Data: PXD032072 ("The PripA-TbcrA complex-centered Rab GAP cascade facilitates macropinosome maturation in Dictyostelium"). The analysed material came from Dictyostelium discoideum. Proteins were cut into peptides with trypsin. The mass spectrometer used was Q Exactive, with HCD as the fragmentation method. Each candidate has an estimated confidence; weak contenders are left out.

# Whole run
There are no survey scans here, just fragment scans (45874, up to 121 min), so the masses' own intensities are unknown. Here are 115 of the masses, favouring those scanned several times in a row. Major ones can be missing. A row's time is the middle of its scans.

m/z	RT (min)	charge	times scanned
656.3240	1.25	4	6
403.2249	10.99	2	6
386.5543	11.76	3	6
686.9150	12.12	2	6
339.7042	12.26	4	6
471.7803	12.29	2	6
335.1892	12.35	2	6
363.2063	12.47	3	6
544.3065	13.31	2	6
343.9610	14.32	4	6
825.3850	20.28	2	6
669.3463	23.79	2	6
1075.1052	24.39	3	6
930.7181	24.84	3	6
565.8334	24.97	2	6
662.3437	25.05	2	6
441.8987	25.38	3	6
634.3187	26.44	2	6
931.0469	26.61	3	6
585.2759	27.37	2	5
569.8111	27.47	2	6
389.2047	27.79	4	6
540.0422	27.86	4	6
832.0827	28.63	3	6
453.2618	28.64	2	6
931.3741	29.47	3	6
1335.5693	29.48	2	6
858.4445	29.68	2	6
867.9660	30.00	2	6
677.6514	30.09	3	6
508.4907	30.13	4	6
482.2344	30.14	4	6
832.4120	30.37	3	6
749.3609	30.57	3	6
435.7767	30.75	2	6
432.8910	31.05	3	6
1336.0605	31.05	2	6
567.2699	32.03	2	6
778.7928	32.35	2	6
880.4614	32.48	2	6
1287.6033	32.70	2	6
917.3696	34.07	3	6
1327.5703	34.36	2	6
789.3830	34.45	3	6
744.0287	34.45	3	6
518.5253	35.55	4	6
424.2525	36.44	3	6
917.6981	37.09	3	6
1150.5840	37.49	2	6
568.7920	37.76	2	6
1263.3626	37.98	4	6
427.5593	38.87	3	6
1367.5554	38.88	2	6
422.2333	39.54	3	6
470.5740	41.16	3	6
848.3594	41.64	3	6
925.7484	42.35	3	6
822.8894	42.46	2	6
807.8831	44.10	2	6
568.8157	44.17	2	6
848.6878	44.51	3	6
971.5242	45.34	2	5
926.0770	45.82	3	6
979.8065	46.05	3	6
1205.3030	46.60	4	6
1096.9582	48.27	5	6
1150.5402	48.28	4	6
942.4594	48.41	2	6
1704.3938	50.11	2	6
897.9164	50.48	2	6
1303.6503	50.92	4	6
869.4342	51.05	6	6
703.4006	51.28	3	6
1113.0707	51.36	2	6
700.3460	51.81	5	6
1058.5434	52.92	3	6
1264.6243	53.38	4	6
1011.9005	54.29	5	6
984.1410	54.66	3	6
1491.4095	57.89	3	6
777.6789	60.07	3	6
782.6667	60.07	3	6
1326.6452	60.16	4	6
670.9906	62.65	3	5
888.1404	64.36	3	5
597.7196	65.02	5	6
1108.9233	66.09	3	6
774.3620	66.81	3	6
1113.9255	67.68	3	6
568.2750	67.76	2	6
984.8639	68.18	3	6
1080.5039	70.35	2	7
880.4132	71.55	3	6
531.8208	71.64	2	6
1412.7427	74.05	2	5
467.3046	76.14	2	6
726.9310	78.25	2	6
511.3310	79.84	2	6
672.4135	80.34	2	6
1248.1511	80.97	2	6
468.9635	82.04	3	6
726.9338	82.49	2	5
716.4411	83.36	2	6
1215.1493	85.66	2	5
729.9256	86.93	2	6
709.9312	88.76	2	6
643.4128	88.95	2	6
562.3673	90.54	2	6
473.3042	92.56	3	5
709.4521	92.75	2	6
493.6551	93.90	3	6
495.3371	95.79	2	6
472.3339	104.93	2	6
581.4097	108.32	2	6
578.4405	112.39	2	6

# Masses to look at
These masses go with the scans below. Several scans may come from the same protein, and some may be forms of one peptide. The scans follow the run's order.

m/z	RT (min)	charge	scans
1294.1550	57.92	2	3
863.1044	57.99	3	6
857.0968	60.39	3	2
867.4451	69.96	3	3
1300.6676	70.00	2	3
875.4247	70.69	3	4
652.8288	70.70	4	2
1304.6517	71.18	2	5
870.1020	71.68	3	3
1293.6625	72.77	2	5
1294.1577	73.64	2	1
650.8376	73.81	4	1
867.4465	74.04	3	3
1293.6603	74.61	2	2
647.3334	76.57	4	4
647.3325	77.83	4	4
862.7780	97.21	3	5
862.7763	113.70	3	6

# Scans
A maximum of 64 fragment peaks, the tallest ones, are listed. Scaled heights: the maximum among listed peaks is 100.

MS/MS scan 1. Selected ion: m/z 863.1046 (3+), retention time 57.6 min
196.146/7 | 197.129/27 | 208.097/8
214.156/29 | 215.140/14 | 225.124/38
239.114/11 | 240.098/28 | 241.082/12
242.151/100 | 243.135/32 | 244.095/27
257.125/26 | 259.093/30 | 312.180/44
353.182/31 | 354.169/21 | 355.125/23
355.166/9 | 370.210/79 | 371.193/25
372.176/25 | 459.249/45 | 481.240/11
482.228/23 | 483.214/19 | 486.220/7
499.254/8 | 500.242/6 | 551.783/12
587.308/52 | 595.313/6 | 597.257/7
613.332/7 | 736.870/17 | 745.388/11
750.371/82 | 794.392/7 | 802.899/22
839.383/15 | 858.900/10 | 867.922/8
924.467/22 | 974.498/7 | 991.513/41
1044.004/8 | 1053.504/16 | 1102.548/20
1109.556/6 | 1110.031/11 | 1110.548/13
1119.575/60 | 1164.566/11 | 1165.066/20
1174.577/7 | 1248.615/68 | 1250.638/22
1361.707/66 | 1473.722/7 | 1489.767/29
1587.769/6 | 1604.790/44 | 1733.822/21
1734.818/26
Labelled peaks:
y2+: 312.180
y3+: 459.249
y4+: 587.308
y5+: 750.371
y7+: 991.513
y8+: 1119.575
y9+: 1248.615
y10+: 1361.707
y11+: 1489.767
y11++: 745.388
y12+: 1604.790
y12++: 802.899
y13+: 1733.822
y17++: 1109.556
b2+: 242.151
b3+: 370.210
y7-NH3+: 974.498
y8-NH3+: 1102.548
y8-NH3++: 551.783
y11-NH3++: 736.870
y12-NH3+: 1587.769
y12-NH3++: 794.392
y13-NH3++: 858.900
y16-H2O++: 1044.004
y18-H2O++: 1164.566
y18-NH3++: 1165.066
b2-NH3+: 225.124
b3-NH3+: 353.182
b5-NH3+: 595.313
a2+: 214.156
internal IE-CO: 215.140
internal EE-H2O: 241.082
internal IE: 243.135
internal N(deam)Q: 244.095
internal QQ: 257.125
internal EE: 259.093
internal IEE-H2O: 354.169
internal QIE: 371.193
internal IEE: 372.176
internal LEN(deam)Q: 486.220
internal QQIE: 499.254
y13+ iso1: 1734.818
ID: IQQIEELEN(deam)QLEQQLYQFHR [95%]

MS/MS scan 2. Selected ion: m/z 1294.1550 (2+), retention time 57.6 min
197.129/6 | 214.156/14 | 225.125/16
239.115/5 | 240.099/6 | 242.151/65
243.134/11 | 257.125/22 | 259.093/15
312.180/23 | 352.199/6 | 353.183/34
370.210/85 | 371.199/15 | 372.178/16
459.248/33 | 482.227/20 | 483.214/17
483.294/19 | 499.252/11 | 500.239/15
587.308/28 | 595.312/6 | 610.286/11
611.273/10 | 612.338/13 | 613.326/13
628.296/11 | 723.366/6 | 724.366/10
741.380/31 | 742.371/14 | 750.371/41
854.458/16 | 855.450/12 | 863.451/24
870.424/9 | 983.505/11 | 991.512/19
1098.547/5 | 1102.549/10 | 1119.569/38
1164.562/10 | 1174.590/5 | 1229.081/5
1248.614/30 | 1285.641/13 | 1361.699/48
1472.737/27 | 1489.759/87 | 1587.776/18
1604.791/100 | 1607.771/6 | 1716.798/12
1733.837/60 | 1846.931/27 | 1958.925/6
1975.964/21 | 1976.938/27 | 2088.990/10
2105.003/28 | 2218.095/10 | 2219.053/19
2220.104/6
Same neutral mass as scan 1, in a different charge state and at about the same time. Shared peaks include scan 1's y5+, y7+, y8+, y9+, y10+, y11+, y12+ and y13+.
Labelled peaks:
y2+: 312.180
y3+: 459.248
y4+: 587.308
y5+: 750.371
y6+: 863.451
y7+: 991.512
y8+: 1119.569
y9+: 1248.614
y10+: 1361.699
y11+: 1489.759
y12+: 1604.791
y13+: 1733.837
y14+: 1846.931
y15+: 1975.964
y16+: 2105.003
y17+: 2218.095
b2+: 242.151
b3+: 370.210
b4+: 483.294
b5+: 612.338
b6+: 741.380
b7+: 854.458
b8+: 983.505
b9+: 1098.547
y8-NH3+: 1102.549
y11-NH3+: 1472.737
y12-NH3+: 1587.776
y13-NH3+: 1716.798
y15-NH3+: 1958.925
y18-H2O++: 1164.562
y19-NH3++: 1229.081
b2-NH3+: 225.125
b3-H2O+: 352.199
b3-NH3+: 353.183
b5-NH3+: 595.312
b6-H2O+: 723.366
a2+: 214.156
precursor-NH3++: 1285.641
internal IE: 243.134
internal QQ: 257.125
internal EE: 259.093
internal IEE: 372.178
internal QQIE: 499.252
internal QIEE: 500.239
ID: IQQIEELEN(deam)QLEQQLYQFHR [99%]

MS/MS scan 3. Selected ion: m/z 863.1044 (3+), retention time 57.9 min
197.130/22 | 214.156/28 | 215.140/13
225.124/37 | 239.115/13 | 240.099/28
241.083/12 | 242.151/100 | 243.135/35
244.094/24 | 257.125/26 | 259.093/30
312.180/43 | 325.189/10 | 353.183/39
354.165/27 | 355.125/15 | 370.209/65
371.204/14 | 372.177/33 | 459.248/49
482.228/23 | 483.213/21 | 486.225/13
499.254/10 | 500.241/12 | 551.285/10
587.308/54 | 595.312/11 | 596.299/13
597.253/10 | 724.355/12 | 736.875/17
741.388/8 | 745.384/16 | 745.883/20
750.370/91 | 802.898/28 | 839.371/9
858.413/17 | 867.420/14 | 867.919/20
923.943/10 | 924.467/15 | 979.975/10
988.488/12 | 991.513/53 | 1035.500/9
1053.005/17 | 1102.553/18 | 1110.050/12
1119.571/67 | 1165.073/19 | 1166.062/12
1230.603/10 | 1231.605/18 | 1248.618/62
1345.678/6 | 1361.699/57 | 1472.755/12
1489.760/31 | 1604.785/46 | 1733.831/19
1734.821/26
The same precursor as scan 1 and at about the same time. Recurring here: that scan's y8+, y9+, y10+, y11+, y11++, y12+, y12++ and y13+.
Labelled peaks:
y2+: 312.180
y3+: 459.248
y4+: 587.308
y5+: 750.370
y7+: 991.513
y8+: 1119.571
y9+: 1248.618
y10+: 1361.699
y11+: 1489.760
y11++: 745.384
y12+: 1604.785
y12++: 802.898
y13+: 1733.831
y13++: 867.420
y15++: 988.488
y16++: 1053.005
b2+: 242.151
b3+: 370.209
b6+: 741.388
y8-NH3+: 1102.553
y9-H2O+: 1230.603
y11-NH3++: 736.875
y13-H2O++: 858.413
y15-NH3++: 979.975
y18-NH3++: 1165.073
b2-NH3+: 225.124
b3-NH3+: 353.183
b5-NH3+: 595.312
b6-NH3+: 724.355
a2+: 214.156
internal IE-CO: 215.140
internal EE-H2O: 241.083
internal IE: 243.135
internal N(deam)Q: 244.094
internal QQ: 257.125
internal EE: 259.093
internal IEE-H2O: 354.165
internal IEE: 372.177
internal LEN(deam)Q: 486.225
internal QQIE: 499.254
internal QIEE: 500.241
y11++ iso1: 745.883
y13++ iso1: 867.919
y13+ iso1: 1734.821
ID: IQQIEELEN(deam)QLEQQLYQFHR [98%]

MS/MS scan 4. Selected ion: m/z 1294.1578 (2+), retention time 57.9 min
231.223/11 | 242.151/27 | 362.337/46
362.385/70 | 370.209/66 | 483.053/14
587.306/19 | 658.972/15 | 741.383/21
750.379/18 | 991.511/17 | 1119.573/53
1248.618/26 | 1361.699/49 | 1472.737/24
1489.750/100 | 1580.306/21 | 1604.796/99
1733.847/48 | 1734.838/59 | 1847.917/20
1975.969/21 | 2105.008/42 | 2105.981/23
Same precursor as scan 2 and at about the same time. Recurring here: that scan's y8+, y9+, y10+, y11+, y12+, y13+, y15+ and y16+.
Labelled peaks:
y4+: 587.306
y5+: 750.379
y7+: 991.511
y8+: 1119.573
y9+: 1248.618
y10+: 1361.699
y11+: 1489.750
y12+: 1604.796
y13+: 1733.847
y15+: 1975.969
y16+: 2105.008
b2+: 242.151
b3+: 370.209
b6+: 741.383
y11-NH3+: 1472.737
y13+ iso1: 1734.838
ID: IQQIEELEN(deam)QLEQQLYQFHR [98%]

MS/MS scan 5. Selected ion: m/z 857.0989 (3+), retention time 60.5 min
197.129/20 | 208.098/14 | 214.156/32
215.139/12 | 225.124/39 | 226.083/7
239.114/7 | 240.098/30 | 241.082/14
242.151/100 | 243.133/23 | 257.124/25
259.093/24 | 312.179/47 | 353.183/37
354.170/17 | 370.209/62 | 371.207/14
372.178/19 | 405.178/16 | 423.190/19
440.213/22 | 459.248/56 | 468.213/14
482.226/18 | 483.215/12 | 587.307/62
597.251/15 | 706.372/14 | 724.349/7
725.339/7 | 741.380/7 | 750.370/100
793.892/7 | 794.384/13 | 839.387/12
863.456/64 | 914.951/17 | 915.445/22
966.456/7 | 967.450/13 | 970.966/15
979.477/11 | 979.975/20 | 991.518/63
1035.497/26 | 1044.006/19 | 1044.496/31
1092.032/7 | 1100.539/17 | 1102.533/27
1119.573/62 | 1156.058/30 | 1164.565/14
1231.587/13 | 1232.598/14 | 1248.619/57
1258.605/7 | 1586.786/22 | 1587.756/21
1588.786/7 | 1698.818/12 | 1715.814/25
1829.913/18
Labelled peaks: no assignments
ID: unknown

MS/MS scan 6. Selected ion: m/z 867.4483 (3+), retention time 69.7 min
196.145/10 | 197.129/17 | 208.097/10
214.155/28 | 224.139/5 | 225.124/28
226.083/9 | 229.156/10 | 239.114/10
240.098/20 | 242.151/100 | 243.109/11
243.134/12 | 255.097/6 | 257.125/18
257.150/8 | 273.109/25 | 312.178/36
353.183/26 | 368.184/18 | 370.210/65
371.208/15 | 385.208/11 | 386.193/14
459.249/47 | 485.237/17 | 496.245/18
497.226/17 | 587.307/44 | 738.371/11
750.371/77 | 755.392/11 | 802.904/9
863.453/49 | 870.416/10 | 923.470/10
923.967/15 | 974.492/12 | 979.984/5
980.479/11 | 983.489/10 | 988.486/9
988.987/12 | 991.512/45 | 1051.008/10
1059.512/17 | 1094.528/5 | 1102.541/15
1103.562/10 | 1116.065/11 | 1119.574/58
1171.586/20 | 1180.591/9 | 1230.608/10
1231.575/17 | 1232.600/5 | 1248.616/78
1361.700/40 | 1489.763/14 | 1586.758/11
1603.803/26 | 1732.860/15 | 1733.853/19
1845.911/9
Labelled peaks:
y2+: 312.178
y3+: 459.249
y4+: 587.307
y5+: 750.371
y6+: 863.453
y7+: 991.512
y8+: 1119.574
y9+: 1248.616
y10+: 1361.700
y11+: 1489.763
y12+: 1603.803
y13+: 1732.860
y14+: 1845.911
y14++: 923.470
y16++: 1059.512
y17++: 1116.065
b2+: 242.151
b3+: 370.210
b6+: 755.392
y7-NH3+: 974.492
y8-NH3+: 1102.541
y9-H2O+: 1230.608
y16-NH3++: 1051.008
y18-NH3++: 1171.586
b2-H2O+: 224.139
b2-NH3+: 225.124
b3-NH3+: 353.183
b6-NH3+: 738.371
b9-NH3+: 1094.528
a2+: 214.155
internal IE(me)-CO: 229.156
internal NQ: 243.109
internal EL: 243.134
internal E(me)E-H2O: 255.097
internal QQ: 257.125
internal IE(me): 257.150
internal E(me)E: 273.109
internal IE(me)E-H2O: 368.184
internal QIE(me): 385.208
internal IE(me)E: 386.193
internal LENQ: 485.237
y14++ iso1: 923.967
y13+ iso1: 1733.853
ID: IQQIE(me)ELENQLEQQLYQFHR [45%]; else IQQIEE(me)LENQLEQQLYQFHR [45%]
Positional isomers that this scan does not fully resolve.

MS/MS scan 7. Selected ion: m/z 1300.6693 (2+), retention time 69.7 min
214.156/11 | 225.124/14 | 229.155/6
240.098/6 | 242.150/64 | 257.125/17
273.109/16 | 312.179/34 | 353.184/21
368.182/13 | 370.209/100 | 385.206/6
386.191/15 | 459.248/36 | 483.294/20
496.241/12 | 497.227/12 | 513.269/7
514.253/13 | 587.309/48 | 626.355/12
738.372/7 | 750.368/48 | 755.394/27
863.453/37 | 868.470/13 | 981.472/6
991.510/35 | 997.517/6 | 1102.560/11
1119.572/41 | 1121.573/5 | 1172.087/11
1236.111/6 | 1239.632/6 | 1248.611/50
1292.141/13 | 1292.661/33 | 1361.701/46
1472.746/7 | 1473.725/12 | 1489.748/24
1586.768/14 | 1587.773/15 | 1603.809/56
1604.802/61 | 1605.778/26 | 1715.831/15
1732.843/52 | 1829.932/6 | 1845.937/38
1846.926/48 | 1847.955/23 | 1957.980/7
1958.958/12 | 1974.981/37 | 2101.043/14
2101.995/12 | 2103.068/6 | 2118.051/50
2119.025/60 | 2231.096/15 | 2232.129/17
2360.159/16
Against scan 4, the neutral mass is about 13.02 Da heavier. Shared peaks include that scan's b3+, y4+, y5+, y7+, y8+, y9+, y10+ and y11+. Shifted by that mass: that scan's y16+ to 2118.051.
Labelled peaks:
y2+: 312.179
y3+: 459.248
y4+: 587.309
y5+: 750.368
y6+: 863.453
y7+: 991.510
y8+: 1119.572
y9+: 1248.611
y10+: 1361.701
y11+: 1489.748
y12+: 1603.809
y13+: 1732.843
y14+: 1845.937
y15+: 1974.981
y16+: 2118.051
y17+: 2231.096
b2+: 242.150
b3+: 370.209
b4+: 483.294
b5+: 626.355
b6+: 755.394
b7+: 868.470
b8+: 997.517
b10+: 1239.632
y8-NH3+: 1102.560
y11-NH3+: 1472.746
y12-NH3+: 1586.768
y13-NH3+: 1715.831
b2-NH3+: 225.124
b3-NH3+: 353.184
b6-NH3+: 738.372
a2+: 214.156
precursor-NH3++: 1292.141
internal QQ: 257.125
internal E(me)E: 273.109
internal IE(me)E-H2O: 368.182
internal QIE(me): 385.206
internal IE(me)E: 386.191
internal QQIE(me): 513.269
internal QIE(me)E: 514.253
y12-NH3+ iso1: 1587.773
y12+ iso1: 1604.802
y14+ iso1: 1846.926
ID: IQQIE(me)ELENQLEQQLYQFHR [90%]

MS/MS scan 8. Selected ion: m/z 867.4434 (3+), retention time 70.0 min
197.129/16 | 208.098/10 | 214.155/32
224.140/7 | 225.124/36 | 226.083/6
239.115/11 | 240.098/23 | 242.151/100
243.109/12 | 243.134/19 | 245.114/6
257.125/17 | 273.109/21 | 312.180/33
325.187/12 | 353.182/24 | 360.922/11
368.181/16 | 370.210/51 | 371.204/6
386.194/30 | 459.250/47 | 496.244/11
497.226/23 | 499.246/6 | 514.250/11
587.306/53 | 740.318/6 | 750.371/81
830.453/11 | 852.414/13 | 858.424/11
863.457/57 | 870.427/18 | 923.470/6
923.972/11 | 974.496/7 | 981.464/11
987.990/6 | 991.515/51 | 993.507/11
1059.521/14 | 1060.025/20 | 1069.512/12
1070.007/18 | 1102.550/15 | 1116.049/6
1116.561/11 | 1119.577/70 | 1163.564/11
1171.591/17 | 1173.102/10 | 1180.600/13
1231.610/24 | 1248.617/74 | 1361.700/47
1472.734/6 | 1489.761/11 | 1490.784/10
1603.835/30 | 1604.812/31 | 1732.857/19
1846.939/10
Same neutral mass as scan 7, at another charge and at about the same time. The peaks in common include scan 7's y5+, y6+, y7+, y8+, y9+, y10+, y11+ and y13+.
Labelled peaks:
y2+: 312.180
y3+: 459.250
y4+: 587.306
y5+: 750.371
y6+: 863.457
y7+: 991.515
y8+: 1119.577
y9+: 1248.617
y10+: 1361.700
y11+: 1489.761
y13+: 1732.857
y14++: 923.470
y15++: 987.990
y16++: 1059.521
b2+: 242.151
b3+: 370.210
y7-NH3+: 974.496
y8-NH3+: 1102.550
y11-NH3+: 1472.734
b2-H2O+: 224.140
b2-NH3+: 225.124
b3-NH3+: 353.182
a2+: 214.155
internal NQ: 243.109
internal EL: 243.134
internal E(me)E-CO: 245.114
internal QQ: 257.125
internal E(me)E: 273.109
internal IE(me)E-H2O: 368.181
internal IE(me)E: 386.194
internal QIE(me)E: 514.250
y14++ iso1: 923.972
y16++ iso1: 1060.025
ID: IQQIE(me)ELENQLEQQLYQFHR [80%]; else IQQIEE(me)LENQLEQQLYQFHR [5%]
Positional isomers that this scan does not fully resolve.

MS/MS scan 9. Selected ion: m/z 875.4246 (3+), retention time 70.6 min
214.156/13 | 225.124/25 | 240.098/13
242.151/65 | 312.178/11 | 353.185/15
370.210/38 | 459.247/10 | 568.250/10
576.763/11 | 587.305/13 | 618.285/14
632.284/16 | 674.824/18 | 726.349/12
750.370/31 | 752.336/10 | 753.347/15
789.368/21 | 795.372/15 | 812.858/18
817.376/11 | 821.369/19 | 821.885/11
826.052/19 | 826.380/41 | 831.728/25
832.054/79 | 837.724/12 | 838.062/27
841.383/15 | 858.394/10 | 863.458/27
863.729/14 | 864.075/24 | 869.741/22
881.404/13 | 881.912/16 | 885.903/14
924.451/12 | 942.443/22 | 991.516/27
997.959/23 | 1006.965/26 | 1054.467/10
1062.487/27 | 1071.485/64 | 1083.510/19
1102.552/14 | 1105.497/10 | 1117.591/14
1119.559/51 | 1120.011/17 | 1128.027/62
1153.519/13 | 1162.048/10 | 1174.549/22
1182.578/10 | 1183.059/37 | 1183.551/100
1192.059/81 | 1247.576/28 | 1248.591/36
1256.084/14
Relative to scan 7, the neutral mass is about 23.93 Da heavier. Shared peaks include scan 7's b3+, y2+, y3+, y4+, y5+, y6+, y7+ and y8+.
Labelled peaks:
y2+: 312.178
y3+: 459.247
y4+: 587.305
y5+: 750.370
y6+: 863.458
y7+: 991.516
y8+: 1119.559
y13++: 885.903
y14++: 942.443
y15++: 1006.965
y16++: 1071.485
y17++: 1128.027
y18++: 1192.059
y19++: 1256.084
y19+++: 837.724
b2+: 242.151
b3+: 370.210
y8-NH3+: 1102.552
y15-H2O++: 997.959
y16-H2O++: 1062.487
y18-H2O++: 1183.059
y18-NH3++: 1183.551
y19-NH3++: 1247.576
b2-NH3+: 225.124
b3-NH3+: 353.185
a2+: 214.156
precursor-NH3+++: 869.741
y19+++ iso1: 838.062
ID: IQQIEELENQLEQQLYQFHR with a calcium ion in place of two protons (+37.947 Da) (unlocalised) [90%]

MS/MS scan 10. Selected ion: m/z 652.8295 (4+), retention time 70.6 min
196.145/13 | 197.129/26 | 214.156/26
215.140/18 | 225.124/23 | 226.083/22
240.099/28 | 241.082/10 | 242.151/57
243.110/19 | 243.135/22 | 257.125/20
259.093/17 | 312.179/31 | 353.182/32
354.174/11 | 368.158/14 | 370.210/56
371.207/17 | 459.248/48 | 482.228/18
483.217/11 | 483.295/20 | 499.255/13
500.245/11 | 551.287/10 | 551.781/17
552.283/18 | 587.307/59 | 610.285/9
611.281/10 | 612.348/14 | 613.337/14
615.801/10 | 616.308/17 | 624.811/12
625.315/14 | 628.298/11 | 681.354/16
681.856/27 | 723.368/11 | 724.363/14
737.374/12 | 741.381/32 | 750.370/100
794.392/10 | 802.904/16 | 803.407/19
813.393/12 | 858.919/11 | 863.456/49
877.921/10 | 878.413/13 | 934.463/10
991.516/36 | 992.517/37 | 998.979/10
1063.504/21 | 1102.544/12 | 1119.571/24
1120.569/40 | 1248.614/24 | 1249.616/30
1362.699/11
Relative to scan 7, the neutral mass is about 7.96 Da heavier. Recurring here: that scan's y2+, y3+, y4+, y5+, y6+, y7+, y8+ and y9+.
Labelled peaks:
y2+: 312.179
y3+: 459.248
y4+: 587.307
y5+: 750.370
y6+: 863.456
y7+: 991.516
y8+: 1119.571
y9+: 1248.614
y9++: 624.811
y10++: 681.354
y13++: 877.921
y14++: 934.463
y15++: 998.979
y16++: 1063.504
b2+: 242.151
b3+: 370.210
b4+: 483.295
b6+: 741.381
y8-NH3+: 1102.544
y8-NH3++: 551.781
y9-H2O++: 615.801
b2-NH3+: 225.124
b3-NH3+: 353.182
b6-H2O+: 723.368
a2+: 214.156
internal IE-CO: 215.140
internal EE-H2O: 241.082
internal NQ: 243.110
internal IE: 243.135
internal QQ: 257.125
internal EE: 259.093
internal QQIE: 499.255
internal LYQF: 552.283
y9++ iso1: 625.315
y10++ iso1: 681.856
y7+ iso1: 992.517
y9+ iso1: 1249.616
ID: IQQIEELENQLEQQLYQFHR plus a sodium ion in place of a proton (+21.982 Da), site not determined [90%]

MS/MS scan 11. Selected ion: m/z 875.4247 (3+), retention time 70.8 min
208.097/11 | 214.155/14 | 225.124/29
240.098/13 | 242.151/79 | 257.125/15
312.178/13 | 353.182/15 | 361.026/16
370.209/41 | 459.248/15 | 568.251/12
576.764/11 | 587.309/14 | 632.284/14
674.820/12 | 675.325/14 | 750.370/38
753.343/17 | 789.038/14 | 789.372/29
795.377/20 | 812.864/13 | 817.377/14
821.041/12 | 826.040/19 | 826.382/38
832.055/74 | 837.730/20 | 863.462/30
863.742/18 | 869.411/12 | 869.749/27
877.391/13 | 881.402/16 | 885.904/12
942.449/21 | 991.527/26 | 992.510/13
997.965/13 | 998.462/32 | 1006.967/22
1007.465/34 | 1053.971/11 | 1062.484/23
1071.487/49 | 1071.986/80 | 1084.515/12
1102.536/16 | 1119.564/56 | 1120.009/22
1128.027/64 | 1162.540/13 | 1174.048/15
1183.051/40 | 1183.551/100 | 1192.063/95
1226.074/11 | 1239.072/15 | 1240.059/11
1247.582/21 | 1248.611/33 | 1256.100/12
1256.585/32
Same precursor as scan 9 and at about the same time. Recurring here: scan 9's y13++, y14++, y15++, y16++, y17++, y18++, y19++ and y19+++.
Labelled peaks:
y2+: 312.178
y3+: 459.248
y4+: 587.309
y5+: 750.370
y6+: 863.462
y7+: 991.527
y8+: 1119.564
y9+: 1248.611
y13++: 885.904
y14++: 942.449
y15++: 1006.967
y16++: 1071.487
y17++: 1128.027
y18++: 1192.063
y19++: 1256.100
y19+++: 837.730
b2+: 242.151
b3+: 370.209
y8-NH3+: 1102.536
y13-NH3++: 877.391
y15-H2O++: 997.965
y15-NH3++: 998.462
y16-H2O++: 1062.484
y18-H2O++: 1183.051
y18-NH3++: 1183.551
y19-NH3++: 1247.582
b2-NH3+: 225.124
b3-NH3+: 353.182
a2+: 214.155
precursor-H2O+++: 869.411
precursor-NH3+++: 869.749
internal QQ: 257.125
y15++ iso1: 1007.465
y16++ iso1: 1071.986
ID: IQQIEELENQLEQQLYQFHR plus a calcium ion in place of two protons (+37.947 Da), site not determined [90%]

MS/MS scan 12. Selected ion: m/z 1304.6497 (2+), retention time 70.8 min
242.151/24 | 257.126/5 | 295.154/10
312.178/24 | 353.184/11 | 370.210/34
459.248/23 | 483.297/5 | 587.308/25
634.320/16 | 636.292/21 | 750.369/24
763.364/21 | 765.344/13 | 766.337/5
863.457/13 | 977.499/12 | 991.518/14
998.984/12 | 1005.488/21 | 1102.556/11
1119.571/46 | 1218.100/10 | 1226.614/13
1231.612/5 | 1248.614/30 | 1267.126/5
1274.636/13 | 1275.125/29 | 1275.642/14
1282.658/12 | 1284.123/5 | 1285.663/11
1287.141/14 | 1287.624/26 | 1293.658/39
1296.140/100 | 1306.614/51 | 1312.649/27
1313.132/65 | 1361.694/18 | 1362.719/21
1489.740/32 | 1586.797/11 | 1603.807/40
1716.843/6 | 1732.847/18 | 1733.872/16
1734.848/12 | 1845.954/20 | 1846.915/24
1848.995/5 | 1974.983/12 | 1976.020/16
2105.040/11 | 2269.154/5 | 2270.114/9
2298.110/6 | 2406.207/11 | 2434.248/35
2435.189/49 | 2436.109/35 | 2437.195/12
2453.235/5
The same neutral mass as scan 10, at another charge and at about the same time. A modification may sit on another residue here, which would move the fragments between the two sites. Shared peaks include scan 10's y2+, y3+, y4+, y5+, y6+, y7+, y8+ and y9+.
Labelled peaks:
y2+: 312.178
y3+: 459.248
y4+: 587.308
y5+: 750.369
y6+: 863.457
y7+: 991.518
y8+: 1119.571
y9+: 1248.614
y10+: 1361.694
y12+: 1603.807
y13+: 1732.847
y14+: 1845.954
y15+: 1974.983
b2+: 242.151
b3+: 370.210
b4+: 483.297
b5+: 634.320
b6+: 763.364
b8+: 1005.488
b12+: 1489.740
y2-NH3+: 295.154
y8-NH3+: 1102.556
y12-NH3+: 1586.797
b3-NH3+: 353.184
a8+: 977.499
precursor-NH3++: 1296.140
internal QQ: 257.126
ID: IQQIEELENQLEQQLYQFHR with a sodium ion in place of a proton (+21.982 Da); the site is not settled [90%]

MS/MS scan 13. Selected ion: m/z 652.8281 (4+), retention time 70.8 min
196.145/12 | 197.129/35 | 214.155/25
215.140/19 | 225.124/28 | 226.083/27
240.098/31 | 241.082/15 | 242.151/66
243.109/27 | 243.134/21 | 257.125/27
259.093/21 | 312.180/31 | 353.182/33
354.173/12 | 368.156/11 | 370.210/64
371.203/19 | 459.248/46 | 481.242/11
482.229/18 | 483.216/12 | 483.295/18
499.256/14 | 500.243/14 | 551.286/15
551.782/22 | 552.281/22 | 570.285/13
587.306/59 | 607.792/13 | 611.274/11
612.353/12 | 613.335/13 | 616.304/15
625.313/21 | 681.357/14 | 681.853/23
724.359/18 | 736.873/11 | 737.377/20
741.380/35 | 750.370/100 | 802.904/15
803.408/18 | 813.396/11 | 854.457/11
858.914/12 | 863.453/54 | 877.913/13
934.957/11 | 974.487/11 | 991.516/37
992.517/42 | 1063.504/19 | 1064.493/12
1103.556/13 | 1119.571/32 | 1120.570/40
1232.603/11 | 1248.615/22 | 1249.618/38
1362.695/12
Same neutral mass as scan 12, in a different charge state and at about the same time. A modification may sit on another residue here, which would move the fragments between the two sites. Recurring here: scan 12's y2+, y3+, y4+, y5+, y6+, y7+, y8+ and y9+.
Labelled peaks:
y2+: 312.180
y3+: 459.248
y4+: 587.306
y5+: 750.370
y6+: 863.453
y7+: 991.516
y8+: 1119.571
y9+: 1248.615
y10++: 681.357
y13++: 877.913
y16++: 1063.504
b2+: 242.151
b3+: 370.210
b4+: 483.295
b6+: 741.380
b7+: 854.457
y4-NH3+: 570.285
y7-NH3+: 974.487
y8-NH3++: 551.782
y9-NH3++: 616.304
y11-NH3++: 736.873
b2-NH3+: 225.124
b3-NH3+: 353.182
b6-NH3+: 724.359
a2+: 214.155
internal IE-CO: 215.140
internal EE-H2O: 241.082
internal NQ: 243.109
internal IE: 243.134
internal QQ: 257.125
internal EE: 259.093
internal QQIE: 499.256
internal LYQF: 552.281
y7+ iso1: 992.517
y8+ iso1: 1120.570
ID: IQQIEELENQLEQQLYQFHR with a sodium ion in place of a proton (+21.982 Da); the site is not settled [90%]

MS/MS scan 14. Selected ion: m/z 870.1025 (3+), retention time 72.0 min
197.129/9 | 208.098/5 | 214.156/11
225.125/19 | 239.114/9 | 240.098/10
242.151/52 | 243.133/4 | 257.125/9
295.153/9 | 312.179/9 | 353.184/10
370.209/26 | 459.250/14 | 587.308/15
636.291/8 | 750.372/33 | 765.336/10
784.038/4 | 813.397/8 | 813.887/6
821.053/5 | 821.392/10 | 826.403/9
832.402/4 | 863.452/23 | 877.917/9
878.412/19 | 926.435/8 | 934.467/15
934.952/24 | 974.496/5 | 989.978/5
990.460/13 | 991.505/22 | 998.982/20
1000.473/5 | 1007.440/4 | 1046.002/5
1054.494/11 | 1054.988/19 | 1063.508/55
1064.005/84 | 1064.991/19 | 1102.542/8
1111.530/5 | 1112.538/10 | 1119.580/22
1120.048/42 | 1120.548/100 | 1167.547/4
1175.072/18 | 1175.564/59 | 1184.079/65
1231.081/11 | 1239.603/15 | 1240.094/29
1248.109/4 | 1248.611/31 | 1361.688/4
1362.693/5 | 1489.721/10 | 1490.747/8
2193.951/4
The same neutral mass as scan 12, in a different charge state. A modification may sit on another residue here, which would move the fragments between the two sites. Shared peaks include that scan's y3+, y4+, y5+, y6+, y7+, y8+, y9+ and y10+.
Labelled peaks:
y2+: 312.179
y3+: 459.250
y4+: 587.308
y5+: 750.372
y6+: 863.452
y7+: 991.505
y8+: 1119.580
y9+: 1248.611
y10+: 1361.688
y13++: 877.917
y14++: 934.467
y15++: 998.982
y16++: 1063.508
y17++: 1120.048
y18++: 1184.079
y19++: 1248.109
y19+++: 832.402
b2+: 242.151
b3+: 370.209
b12+: 1489.721
y2-NH3+: 295.153
y7-NH3+: 974.496
y8-NH3+: 1102.542
y15-H2O++: 989.978
y15-NH3++: 990.460
y16-H2O++: 1054.494
y16-NH3++: 1054.988
y17-NH3++: 1111.530
y18-H2O++: 1175.072
y18-NH3++: 1175.564
y19-NH3++: 1239.603
b2-NH3+: 225.125
b3-NH3+: 353.184
a2+: 214.156
internal IE: 243.133
internal QQ: 257.125
y16++ iso1: 1064.005
y17++ iso1: 1120.548
y10+ iso1: 1362.693
ID: IQQIEELENQLEQQLYQFHR and a sodium ion in place of a proton (+21.982 Da), position not fixed by the fragments [90%]

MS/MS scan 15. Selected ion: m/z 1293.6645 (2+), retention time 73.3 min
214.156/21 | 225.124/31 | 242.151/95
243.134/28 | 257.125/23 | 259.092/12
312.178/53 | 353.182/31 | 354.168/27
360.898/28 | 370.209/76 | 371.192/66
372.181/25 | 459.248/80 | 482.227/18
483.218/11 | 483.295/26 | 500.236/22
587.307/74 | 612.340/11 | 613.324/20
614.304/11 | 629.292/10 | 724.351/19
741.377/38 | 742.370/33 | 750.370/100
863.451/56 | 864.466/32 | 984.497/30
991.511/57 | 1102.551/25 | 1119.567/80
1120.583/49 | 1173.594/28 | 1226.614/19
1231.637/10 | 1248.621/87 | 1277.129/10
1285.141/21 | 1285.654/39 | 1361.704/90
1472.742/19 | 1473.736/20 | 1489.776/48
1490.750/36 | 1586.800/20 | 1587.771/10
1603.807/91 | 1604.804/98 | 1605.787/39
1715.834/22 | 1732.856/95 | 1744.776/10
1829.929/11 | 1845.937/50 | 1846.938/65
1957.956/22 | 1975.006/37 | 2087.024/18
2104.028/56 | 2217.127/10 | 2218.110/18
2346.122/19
Relative to scan 3, this peptide measures about 0.98 Da lighter. Shared peaks include scan 3's y3+, y4+, y5+, y7+, y8+, y9+, y10+ and y11+. Moved by the same mass: that scan's y12+ to 1603.807, y13+ to 1732.856.
Labelled peaks:
y2+: 312.178
y3+: 459.248
y4+: 587.307
y5+: 750.370
y6+: 863.451
y7+: 991.511
y8+: 1119.567
y9+: 1248.621
y10+: 1361.704
y11+: 1489.776
y12+: 1603.807
y13+: 1732.856
y14+: 1845.937
y15+: 1975.006
y16+: 2104.028
y17+: 2217.127
b2+: 242.151
b3+: 370.209
b4+: 483.295
b5+: 612.340
b6+: 741.377
y8-NH3+: 1102.551
y11-NH3+: 1472.742
y12-NH3+: 1586.800
y13-NH3+: 1715.834
y15-NH3+: 1957.956
y16-NH3+: 2087.024
b2-NH3+: 225.124
b3-NH3+: 353.182
b6-NH3+: 724.351
a2+: 214.156
precursor-NH3++: 1285.141
internal IE: 243.134
internal QQ: 257.125
internal EE: 259.092
internal IEE-H2O: 354.168
internal QIE: 371.192
internal IEE: 372.181
internal QIEE: 500.236
precursor-NH3++ iso1: 1285.654
y11-NH3+ iso1: 1473.736
y12+ iso1: 1604.804
y14+ iso1: 1846.938
ID: IQQIEELENQLEQQLYQFHR [99%]

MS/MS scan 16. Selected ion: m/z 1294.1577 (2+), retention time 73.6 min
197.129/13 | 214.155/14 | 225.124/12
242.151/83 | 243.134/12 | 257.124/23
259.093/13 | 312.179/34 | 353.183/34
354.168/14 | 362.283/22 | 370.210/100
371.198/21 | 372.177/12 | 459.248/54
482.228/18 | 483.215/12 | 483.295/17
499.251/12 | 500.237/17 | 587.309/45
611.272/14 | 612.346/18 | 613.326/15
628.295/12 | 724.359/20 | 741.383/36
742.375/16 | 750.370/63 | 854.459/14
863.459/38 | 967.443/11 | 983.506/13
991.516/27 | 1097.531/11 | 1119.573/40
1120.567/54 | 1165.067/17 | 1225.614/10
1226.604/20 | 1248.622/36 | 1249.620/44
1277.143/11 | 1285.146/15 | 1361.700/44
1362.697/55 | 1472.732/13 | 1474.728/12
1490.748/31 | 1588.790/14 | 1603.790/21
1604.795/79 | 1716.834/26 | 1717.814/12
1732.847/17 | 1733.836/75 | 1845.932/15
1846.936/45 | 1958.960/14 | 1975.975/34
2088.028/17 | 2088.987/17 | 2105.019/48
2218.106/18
Same precursor as scan 4, but 16 min later. A modification may sit on another residue here, which would move the fragments between the two sites. Recurring here: scan 4's y7+, y8+, y9+, y10+, y12+, y13+, y15+ and y16+.
Labelled peaks:
y2+: 312.179
y3+: 459.248
y4+: 587.309
y5+: 750.370
y6+: 863.459
y7+: 991.516
y8+: 1119.573
y9+: 1248.622
y10+: 1361.700
y11+: 1490.748
y12+: 1604.795
y13+: 1733.836
y14+: 1846.936
y15+: 1975.975
y16+: 2105.019
y17+: 2218.106
b2+: 242.151
b3+: 370.210
b4+: 483.295
b5+: 612.346
b6+: 741.383
b7+: 854.459
b8+: 983.506
b9+: 1097.531
b10+: 1226.604
y11-H2O+: 1472.732
y13-NH3+: 1716.834
y15-NH3+: 1958.960
y18-NH3++: 1165.067
b2-NH3+: 225.124
b3-NH3+: 353.183
b6-NH3+: 724.359
a2+: 214.155
precursor-H2O++: 1285.146
internal IE: 243.134
internal QQ: 257.124
internal EE: 259.093
internal IEE-H2O: 354.168
internal QIE: 371.198
internal IEE: 372.177
internal QQIE: 499.251
internal QIEE: 500.237
y8+ iso1: 1120.567
y9+ iso1: 1249.620
y10+ iso1: 1362.697
ID: IQQIEELENQ(deam)LEQQLYQFHR [70%]; else IQQIEELENQLEQ(deam)QLYQFHR [20%]; else IQQIEELEN(deam)QLEQQLYQFHR [5%]
Positional isomers that this scan does not fully resolve.

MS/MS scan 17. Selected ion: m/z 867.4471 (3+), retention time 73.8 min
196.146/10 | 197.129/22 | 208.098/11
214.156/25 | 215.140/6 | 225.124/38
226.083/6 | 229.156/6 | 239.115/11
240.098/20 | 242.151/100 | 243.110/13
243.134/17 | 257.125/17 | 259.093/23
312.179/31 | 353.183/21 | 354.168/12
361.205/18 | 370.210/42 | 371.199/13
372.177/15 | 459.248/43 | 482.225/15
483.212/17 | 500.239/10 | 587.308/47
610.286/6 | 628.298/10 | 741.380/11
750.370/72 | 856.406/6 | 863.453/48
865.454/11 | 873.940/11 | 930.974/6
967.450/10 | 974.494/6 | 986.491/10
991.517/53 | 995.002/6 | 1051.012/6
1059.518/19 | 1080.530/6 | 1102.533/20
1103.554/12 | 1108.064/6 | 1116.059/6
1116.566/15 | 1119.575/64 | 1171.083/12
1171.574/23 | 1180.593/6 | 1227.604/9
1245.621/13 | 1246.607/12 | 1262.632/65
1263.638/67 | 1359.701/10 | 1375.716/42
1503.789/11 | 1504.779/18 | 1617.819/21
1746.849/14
The same neutral mass as scan 7, in a different charge state, but 4 min later. A modification may sit on another residue here, which would move the fragments between the two sites. Recurring here: scan 7's b3+, y2+, y3+, y4+, y5+, y6+, y7+ and y8+.
Labelled peaks:
y2+: 312.179
y3+: 459.248
y4+: 587.308
y5+: 750.370
y6+: 863.453
y7+: 991.517
y8+: 1119.575
y9+: 1262.632
y10+: 1375.716
y11+: 1503.789
y12+: 1617.819
y13+: 1746.849
y13++: 873.940
y15++: 995.002
y16++: 1059.518
y17++: 1116.059
b2+: 242.151
b3+: 370.210
b6+: 741.380
y7-NH3+: 974.494
y15-NH3++: 986.491
y16-NH3++: 1051.012
y18-H2O++: 1171.083
y18-NH3++: 1171.574
b2-NH3+: 225.124
b3-NH3+: 353.183
b9-NH3+: 1080.530
a2+: 214.156
internal IE-CO: 215.140
internal NQ: 243.110
internal IE: 243.134
internal QQ: 257.125
internal EE: 259.093
internal IEE-H2O: 354.168
internal IEE: 372.177
internal QIEE: 500.239
y17++ iso1: 1116.566
y9+ iso1: 1263.638
y11+ iso1: 1504.779
ID: IQQIEELENQLE(me)QQLYQFHR [90%]

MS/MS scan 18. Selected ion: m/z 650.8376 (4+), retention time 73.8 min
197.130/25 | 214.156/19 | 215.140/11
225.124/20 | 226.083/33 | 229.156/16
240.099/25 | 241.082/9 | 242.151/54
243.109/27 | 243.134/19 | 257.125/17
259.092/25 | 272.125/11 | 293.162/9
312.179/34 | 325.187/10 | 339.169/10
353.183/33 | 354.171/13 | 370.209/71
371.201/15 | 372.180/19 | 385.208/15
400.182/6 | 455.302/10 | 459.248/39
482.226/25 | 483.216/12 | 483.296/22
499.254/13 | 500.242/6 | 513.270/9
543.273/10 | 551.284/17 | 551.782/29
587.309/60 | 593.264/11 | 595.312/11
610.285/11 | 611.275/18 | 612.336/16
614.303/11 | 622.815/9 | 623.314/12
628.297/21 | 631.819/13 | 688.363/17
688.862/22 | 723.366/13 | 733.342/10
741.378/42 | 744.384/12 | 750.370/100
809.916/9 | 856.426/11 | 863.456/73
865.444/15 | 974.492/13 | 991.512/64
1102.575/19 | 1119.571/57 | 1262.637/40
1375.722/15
Same neutral mass as scan 17, at another charge and at about the same time. The peaks in common include that scan's y3+, y4+, y5+, y6+, y7+, y8+, y9+ and y10+.
Labelled peaks:
y2+: 312.179
y3+: 459.248
y4+: 587.309
y5+: 750.370
y6+: 863.456
y7+: 991.512
y8+: 1119.571
y9+: 1262.637
y9++: 631.819
y10+: 1375.722
y10++: 688.363
y17+++: 744.384
b2+: 242.151
b3+: 370.209
b4+: 483.296
b5+: 612.336
b6+: 741.378
y5-NH3+: 733.342
y7-NH3+: 974.492
y8-NH3++: 551.782
y9-H2O++: 622.815
y9-NH3++: 623.314
b2-NH3+: 225.124
b3-NH3+: 353.183
b5-NH3+: 595.312
b6-H2O+: 723.366
a2+: 214.156
a4+: 455.302
internal IE-CO: 215.140
internal EE-H2O: 241.082
internal NQ: 243.109
internal IE: 243.134
internal QQ: 257.125
internal EE: 259.092
internal E(me)Q: 272.125
internal IEE: 372.180
internal QLE(me): 385.208
internal E(me)QQ: 400.182
internal QQIE: 499.254
internal QLE(me)Q: 513.270
y10++ iso1: 688.862
ID: IQQIEELENQLE(me)QQLYQFHR [90%]

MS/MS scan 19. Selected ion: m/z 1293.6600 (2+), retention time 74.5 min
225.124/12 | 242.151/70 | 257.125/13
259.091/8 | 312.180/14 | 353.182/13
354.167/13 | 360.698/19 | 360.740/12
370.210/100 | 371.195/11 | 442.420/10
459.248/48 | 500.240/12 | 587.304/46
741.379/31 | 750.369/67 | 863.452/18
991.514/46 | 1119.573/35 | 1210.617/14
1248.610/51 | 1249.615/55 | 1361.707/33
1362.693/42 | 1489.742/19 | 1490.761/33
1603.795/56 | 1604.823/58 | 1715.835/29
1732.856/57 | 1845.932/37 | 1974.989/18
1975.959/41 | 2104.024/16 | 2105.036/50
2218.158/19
The same precursor as scan 15. The peaks in common include that scan's y8+, y9+, y10+, y12+, y13+, y14+, y15+ and y16+.
Labelled peaks:
y2+: 312.180
y3+: 459.248
y4+: 587.304
y5+: 750.369
y6+: 863.452
y7+: 991.514
y8+: 1119.573
y9+: 1248.610
y10+: 1361.707
y11+: 1489.742
y12+: 1603.795
y13+: 1732.856
y14+: 1845.932
y15+: 1974.989
y16+: 2104.024
b2+: 242.151
b3+: 370.210
b6+: 741.379
y13-NH3+: 1715.835
b2-NH3+: 225.124
b3-NH3+: 353.182
internal QQ: 257.125
internal EE: 259.091
internal QIE: 371.195
internal QIEE: 500.240
y9+ iso1: 1249.615
ID: IQQIEELENQLEQQLYQFHR [99%]

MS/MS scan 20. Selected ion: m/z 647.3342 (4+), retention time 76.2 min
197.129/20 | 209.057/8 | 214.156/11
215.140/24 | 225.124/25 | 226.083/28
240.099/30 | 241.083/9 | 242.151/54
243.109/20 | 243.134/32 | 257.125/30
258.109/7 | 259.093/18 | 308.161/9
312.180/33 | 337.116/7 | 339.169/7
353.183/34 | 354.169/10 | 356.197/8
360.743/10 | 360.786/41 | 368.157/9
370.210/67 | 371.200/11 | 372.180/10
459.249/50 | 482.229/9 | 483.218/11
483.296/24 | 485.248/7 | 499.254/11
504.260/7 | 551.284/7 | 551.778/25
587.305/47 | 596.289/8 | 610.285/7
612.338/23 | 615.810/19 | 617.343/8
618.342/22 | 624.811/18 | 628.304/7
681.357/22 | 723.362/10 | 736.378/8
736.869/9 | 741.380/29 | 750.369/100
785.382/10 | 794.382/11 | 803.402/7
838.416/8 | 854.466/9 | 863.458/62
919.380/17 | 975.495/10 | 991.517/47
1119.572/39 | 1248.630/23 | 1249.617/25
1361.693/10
Same neutral mass as scan 19, at another charge, but 2 min later. The peaks in common include that scan's y3+, y4+, y5+, y6+, y7+, y8+, y9+ and y10+.
Labelled peaks:
y2+: 312.180
y3+: 459.249
y4+: 587.305
y5+: 750.369
y6+: 863.458
y7+: 991.517
y8+: 1119.572
y9+: 1248.630
y9++: 624.811
y10+: 1361.693
y10++: 681.357
b2+: 242.151
b3+: 370.210
b4+: 483.296
b5+: 612.338
b6+: 741.380
b7+: 854.466
y8-NH3++: 551.778
y9-H2O++: 615.810
y11-H2O++: 736.378
y11-NH3++: 736.869
b2-NH3+: 225.124
b3-NH3+: 353.183
b6-H2O+: 723.362
a2+: 214.156
internal IE-CO: 215.140
internal EQ-H2O: 240.099
internal EE-H2O: 241.083
internal NQ: 243.109
internal IE: 243.134
internal QQ: 257.125
internal EQ: 258.109
internal EE: 259.093
internal IEE-H2O: 354.169
internal NQL: 356.197
internal IEE: 372.180
internal QQIE: 499.254
ID: IQQIEELENQLEQQLYQFHR [99%]

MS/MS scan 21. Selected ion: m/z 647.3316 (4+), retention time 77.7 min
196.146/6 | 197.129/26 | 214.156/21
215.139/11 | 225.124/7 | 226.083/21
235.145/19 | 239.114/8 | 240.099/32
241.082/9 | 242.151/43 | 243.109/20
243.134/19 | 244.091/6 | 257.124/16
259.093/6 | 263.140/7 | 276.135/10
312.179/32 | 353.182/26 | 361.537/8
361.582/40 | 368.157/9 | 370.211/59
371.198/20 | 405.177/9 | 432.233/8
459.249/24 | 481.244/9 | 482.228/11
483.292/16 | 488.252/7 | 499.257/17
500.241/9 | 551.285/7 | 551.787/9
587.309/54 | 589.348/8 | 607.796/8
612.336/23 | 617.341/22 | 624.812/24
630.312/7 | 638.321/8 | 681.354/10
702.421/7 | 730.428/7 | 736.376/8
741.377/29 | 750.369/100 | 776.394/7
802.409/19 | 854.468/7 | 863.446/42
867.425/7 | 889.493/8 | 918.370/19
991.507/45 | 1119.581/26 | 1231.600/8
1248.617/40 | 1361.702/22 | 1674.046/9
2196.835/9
Same neutral mass as scan 19, in a different charge state, but 3 min later. Recurring here: that scan's y3+, y4+, y5+, y6+, y7+, y8+, y9+ and y10+.
Labelled peaks:
y2+: 312.179
y3+: 459.249
y4+: 587.309
y5+: 750.369
y6+: 863.446
y6++: 432.233
y7+: 991.507
y8+: 1119.581
y9+: 1248.617
y9++: 624.812
y10+: 1361.702
y10++: 681.354
y12++: 802.409
b2+: 242.151
b3+: 370.211
b4+: 483.292
b5+: 612.336
b6+: 741.377
b7+: 854.468
y9-NH3+: 1231.600
y11-H2O++: 736.376
b2-NH3+: 225.124
b3-NH3+: 353.182
a2+: 214.156
internal IE-CO: 215.139
internal EN-H2O: 226.083
internal EE-H2O: 241.082
internal NQ: 243.109
internal IE: 243.134
internal EN: 244.091
internal QQ: 257.124
internal EE: 259.093
internal QF: 276.135
internal QQIE: 499.257
internal QIEE: 500.241
ID: IQQIEELENQLEQQLYQFHR [99%]

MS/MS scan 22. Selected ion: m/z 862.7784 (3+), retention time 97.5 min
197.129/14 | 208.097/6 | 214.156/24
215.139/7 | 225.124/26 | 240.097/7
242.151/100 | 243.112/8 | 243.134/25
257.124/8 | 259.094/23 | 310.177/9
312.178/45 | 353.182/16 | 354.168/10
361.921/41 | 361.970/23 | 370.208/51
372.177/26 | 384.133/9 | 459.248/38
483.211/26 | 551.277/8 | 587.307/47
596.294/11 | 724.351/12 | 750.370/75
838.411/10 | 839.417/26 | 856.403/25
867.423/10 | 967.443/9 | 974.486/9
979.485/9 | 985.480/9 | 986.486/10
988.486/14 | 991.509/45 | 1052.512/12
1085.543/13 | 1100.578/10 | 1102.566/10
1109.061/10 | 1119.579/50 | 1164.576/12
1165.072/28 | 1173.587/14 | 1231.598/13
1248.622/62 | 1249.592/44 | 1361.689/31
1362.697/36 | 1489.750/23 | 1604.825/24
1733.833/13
The same neutral mass as scan 15, in a different charge state, but 24 min later. Shared peaks include scan 15's y3+, y4+, y5+, y7+, y8+, y9+, y10+ and y11+.
Labelled peaks:
y2+: 312.178
y3+: 459.248
y4+: 587.307
y5+: 750.370
y7+: 991.509
y8+: 1119.579
y9+: 1248.622
y10+: 1361.689
y11+: 1489.750
y16++: 1052.512
y17++: 1109.061
b2+: 242.151
b3+: 370.208
y7-NH3+: 974.486
y9-NH3+: 1231.598
y15-NH3++: 979.485
y18-NH3++: 1164.576
b2-NH3+: 225.124
b3-NH3+: 353.182
b6-NH3+: 724.351
a2+: 214.156
internal IE-CO: 215.139
internal NQ: 243.112
internal IE: 243.134
internal QQ: 257.124
internal EE: 259.094
internal IEE-H2O: 354.168
internal IEE: 372.177
y18-NH3++ iso1: 1165.072
y10+ iso1: 1362.697
ID: IQQIEELENQLEQQLYQFHR [99%]

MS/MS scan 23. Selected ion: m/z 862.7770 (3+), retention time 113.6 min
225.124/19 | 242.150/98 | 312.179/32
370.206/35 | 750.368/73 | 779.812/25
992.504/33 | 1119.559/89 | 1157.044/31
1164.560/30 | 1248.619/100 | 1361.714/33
Same neutral mass as scan 20, in a different charge state, but 37 min later. Shared peaks include scan 20's b2+, b3+, y2+, y5+, y8+, y9+ and y10+.
Labelled peaks:
y2+: 312.179
y5+: 750.368
y8+: 1119.559
y9+: 1248.619
y10+: 1361.714
b2+: 242.150
b3+: 370.206
y18-NH3++: 1164.560
b2-NH3+: 225.124
ID: IQQIEELENQLEQQLYQFHR [90%]

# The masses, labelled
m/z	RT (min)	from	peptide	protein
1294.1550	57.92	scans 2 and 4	IQQIEELEN(deam)QLEQQLYQFHR	DDB_G0275795
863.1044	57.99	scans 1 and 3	IQQIEELEN(deam)QLEQQLYQFHR	DDB_G0275795
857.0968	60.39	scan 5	unlabelled	-
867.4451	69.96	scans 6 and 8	IQQIE(me)ELENQLEQQLYQFHR (site uncertain)	DDB_G0275795
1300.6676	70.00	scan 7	IQQIE(me)ELENQLEQQLYQFHR	DDB_G0275795
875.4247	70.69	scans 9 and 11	IQQIEELENQLEQQLYQFHR with a calcium ion in place of two protons (+37.947 Da); the site is not settled	DDB_G0275795
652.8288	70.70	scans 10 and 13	IQQIEELENQLEQQLYQFHR and a sodium ion in place of a proton (+21.982 Da), position not fixed by the fragments	DDB_G0275795
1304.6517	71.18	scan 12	IQQIEELENQLEQQLYQFHR plus a sodium ion in place of a proton (+21.982 Da), site not determined	DDB_G0275795
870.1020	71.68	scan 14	IQQIEELENQLEQQLYQFHR, carrying a sodium ion in place of a proton (+21.982 Da) at an undetermined site	DDB_G0275795
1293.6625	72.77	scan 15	IQQIEELENQLEQQLYQFHR	DDB_G0275795
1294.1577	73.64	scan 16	IQQIEELENQ(deam)LEQQLYQFHR (site uncertain)	DDB_G0275795
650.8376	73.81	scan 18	IQQIEELENQLE(me)QQLYQFHR	DDB_G0275795
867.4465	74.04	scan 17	IQQIEELENQLE(me)QQLYQFHR	DDB_G0275795
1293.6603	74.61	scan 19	IQQIEELENQLEQQLYQFHR	DDB_G0275795
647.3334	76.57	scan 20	IQQIEELENQLEQQLYQFHR	DDB_G0275795
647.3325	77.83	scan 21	IQQIEELENQLEQQLYQFHR	DDB_G0275795
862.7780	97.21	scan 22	IQQIEELENQLEQQLYQFHR	DDB_G0275795
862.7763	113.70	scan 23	IQQIEELENQLEQQLYQFHR	DDB_G0275795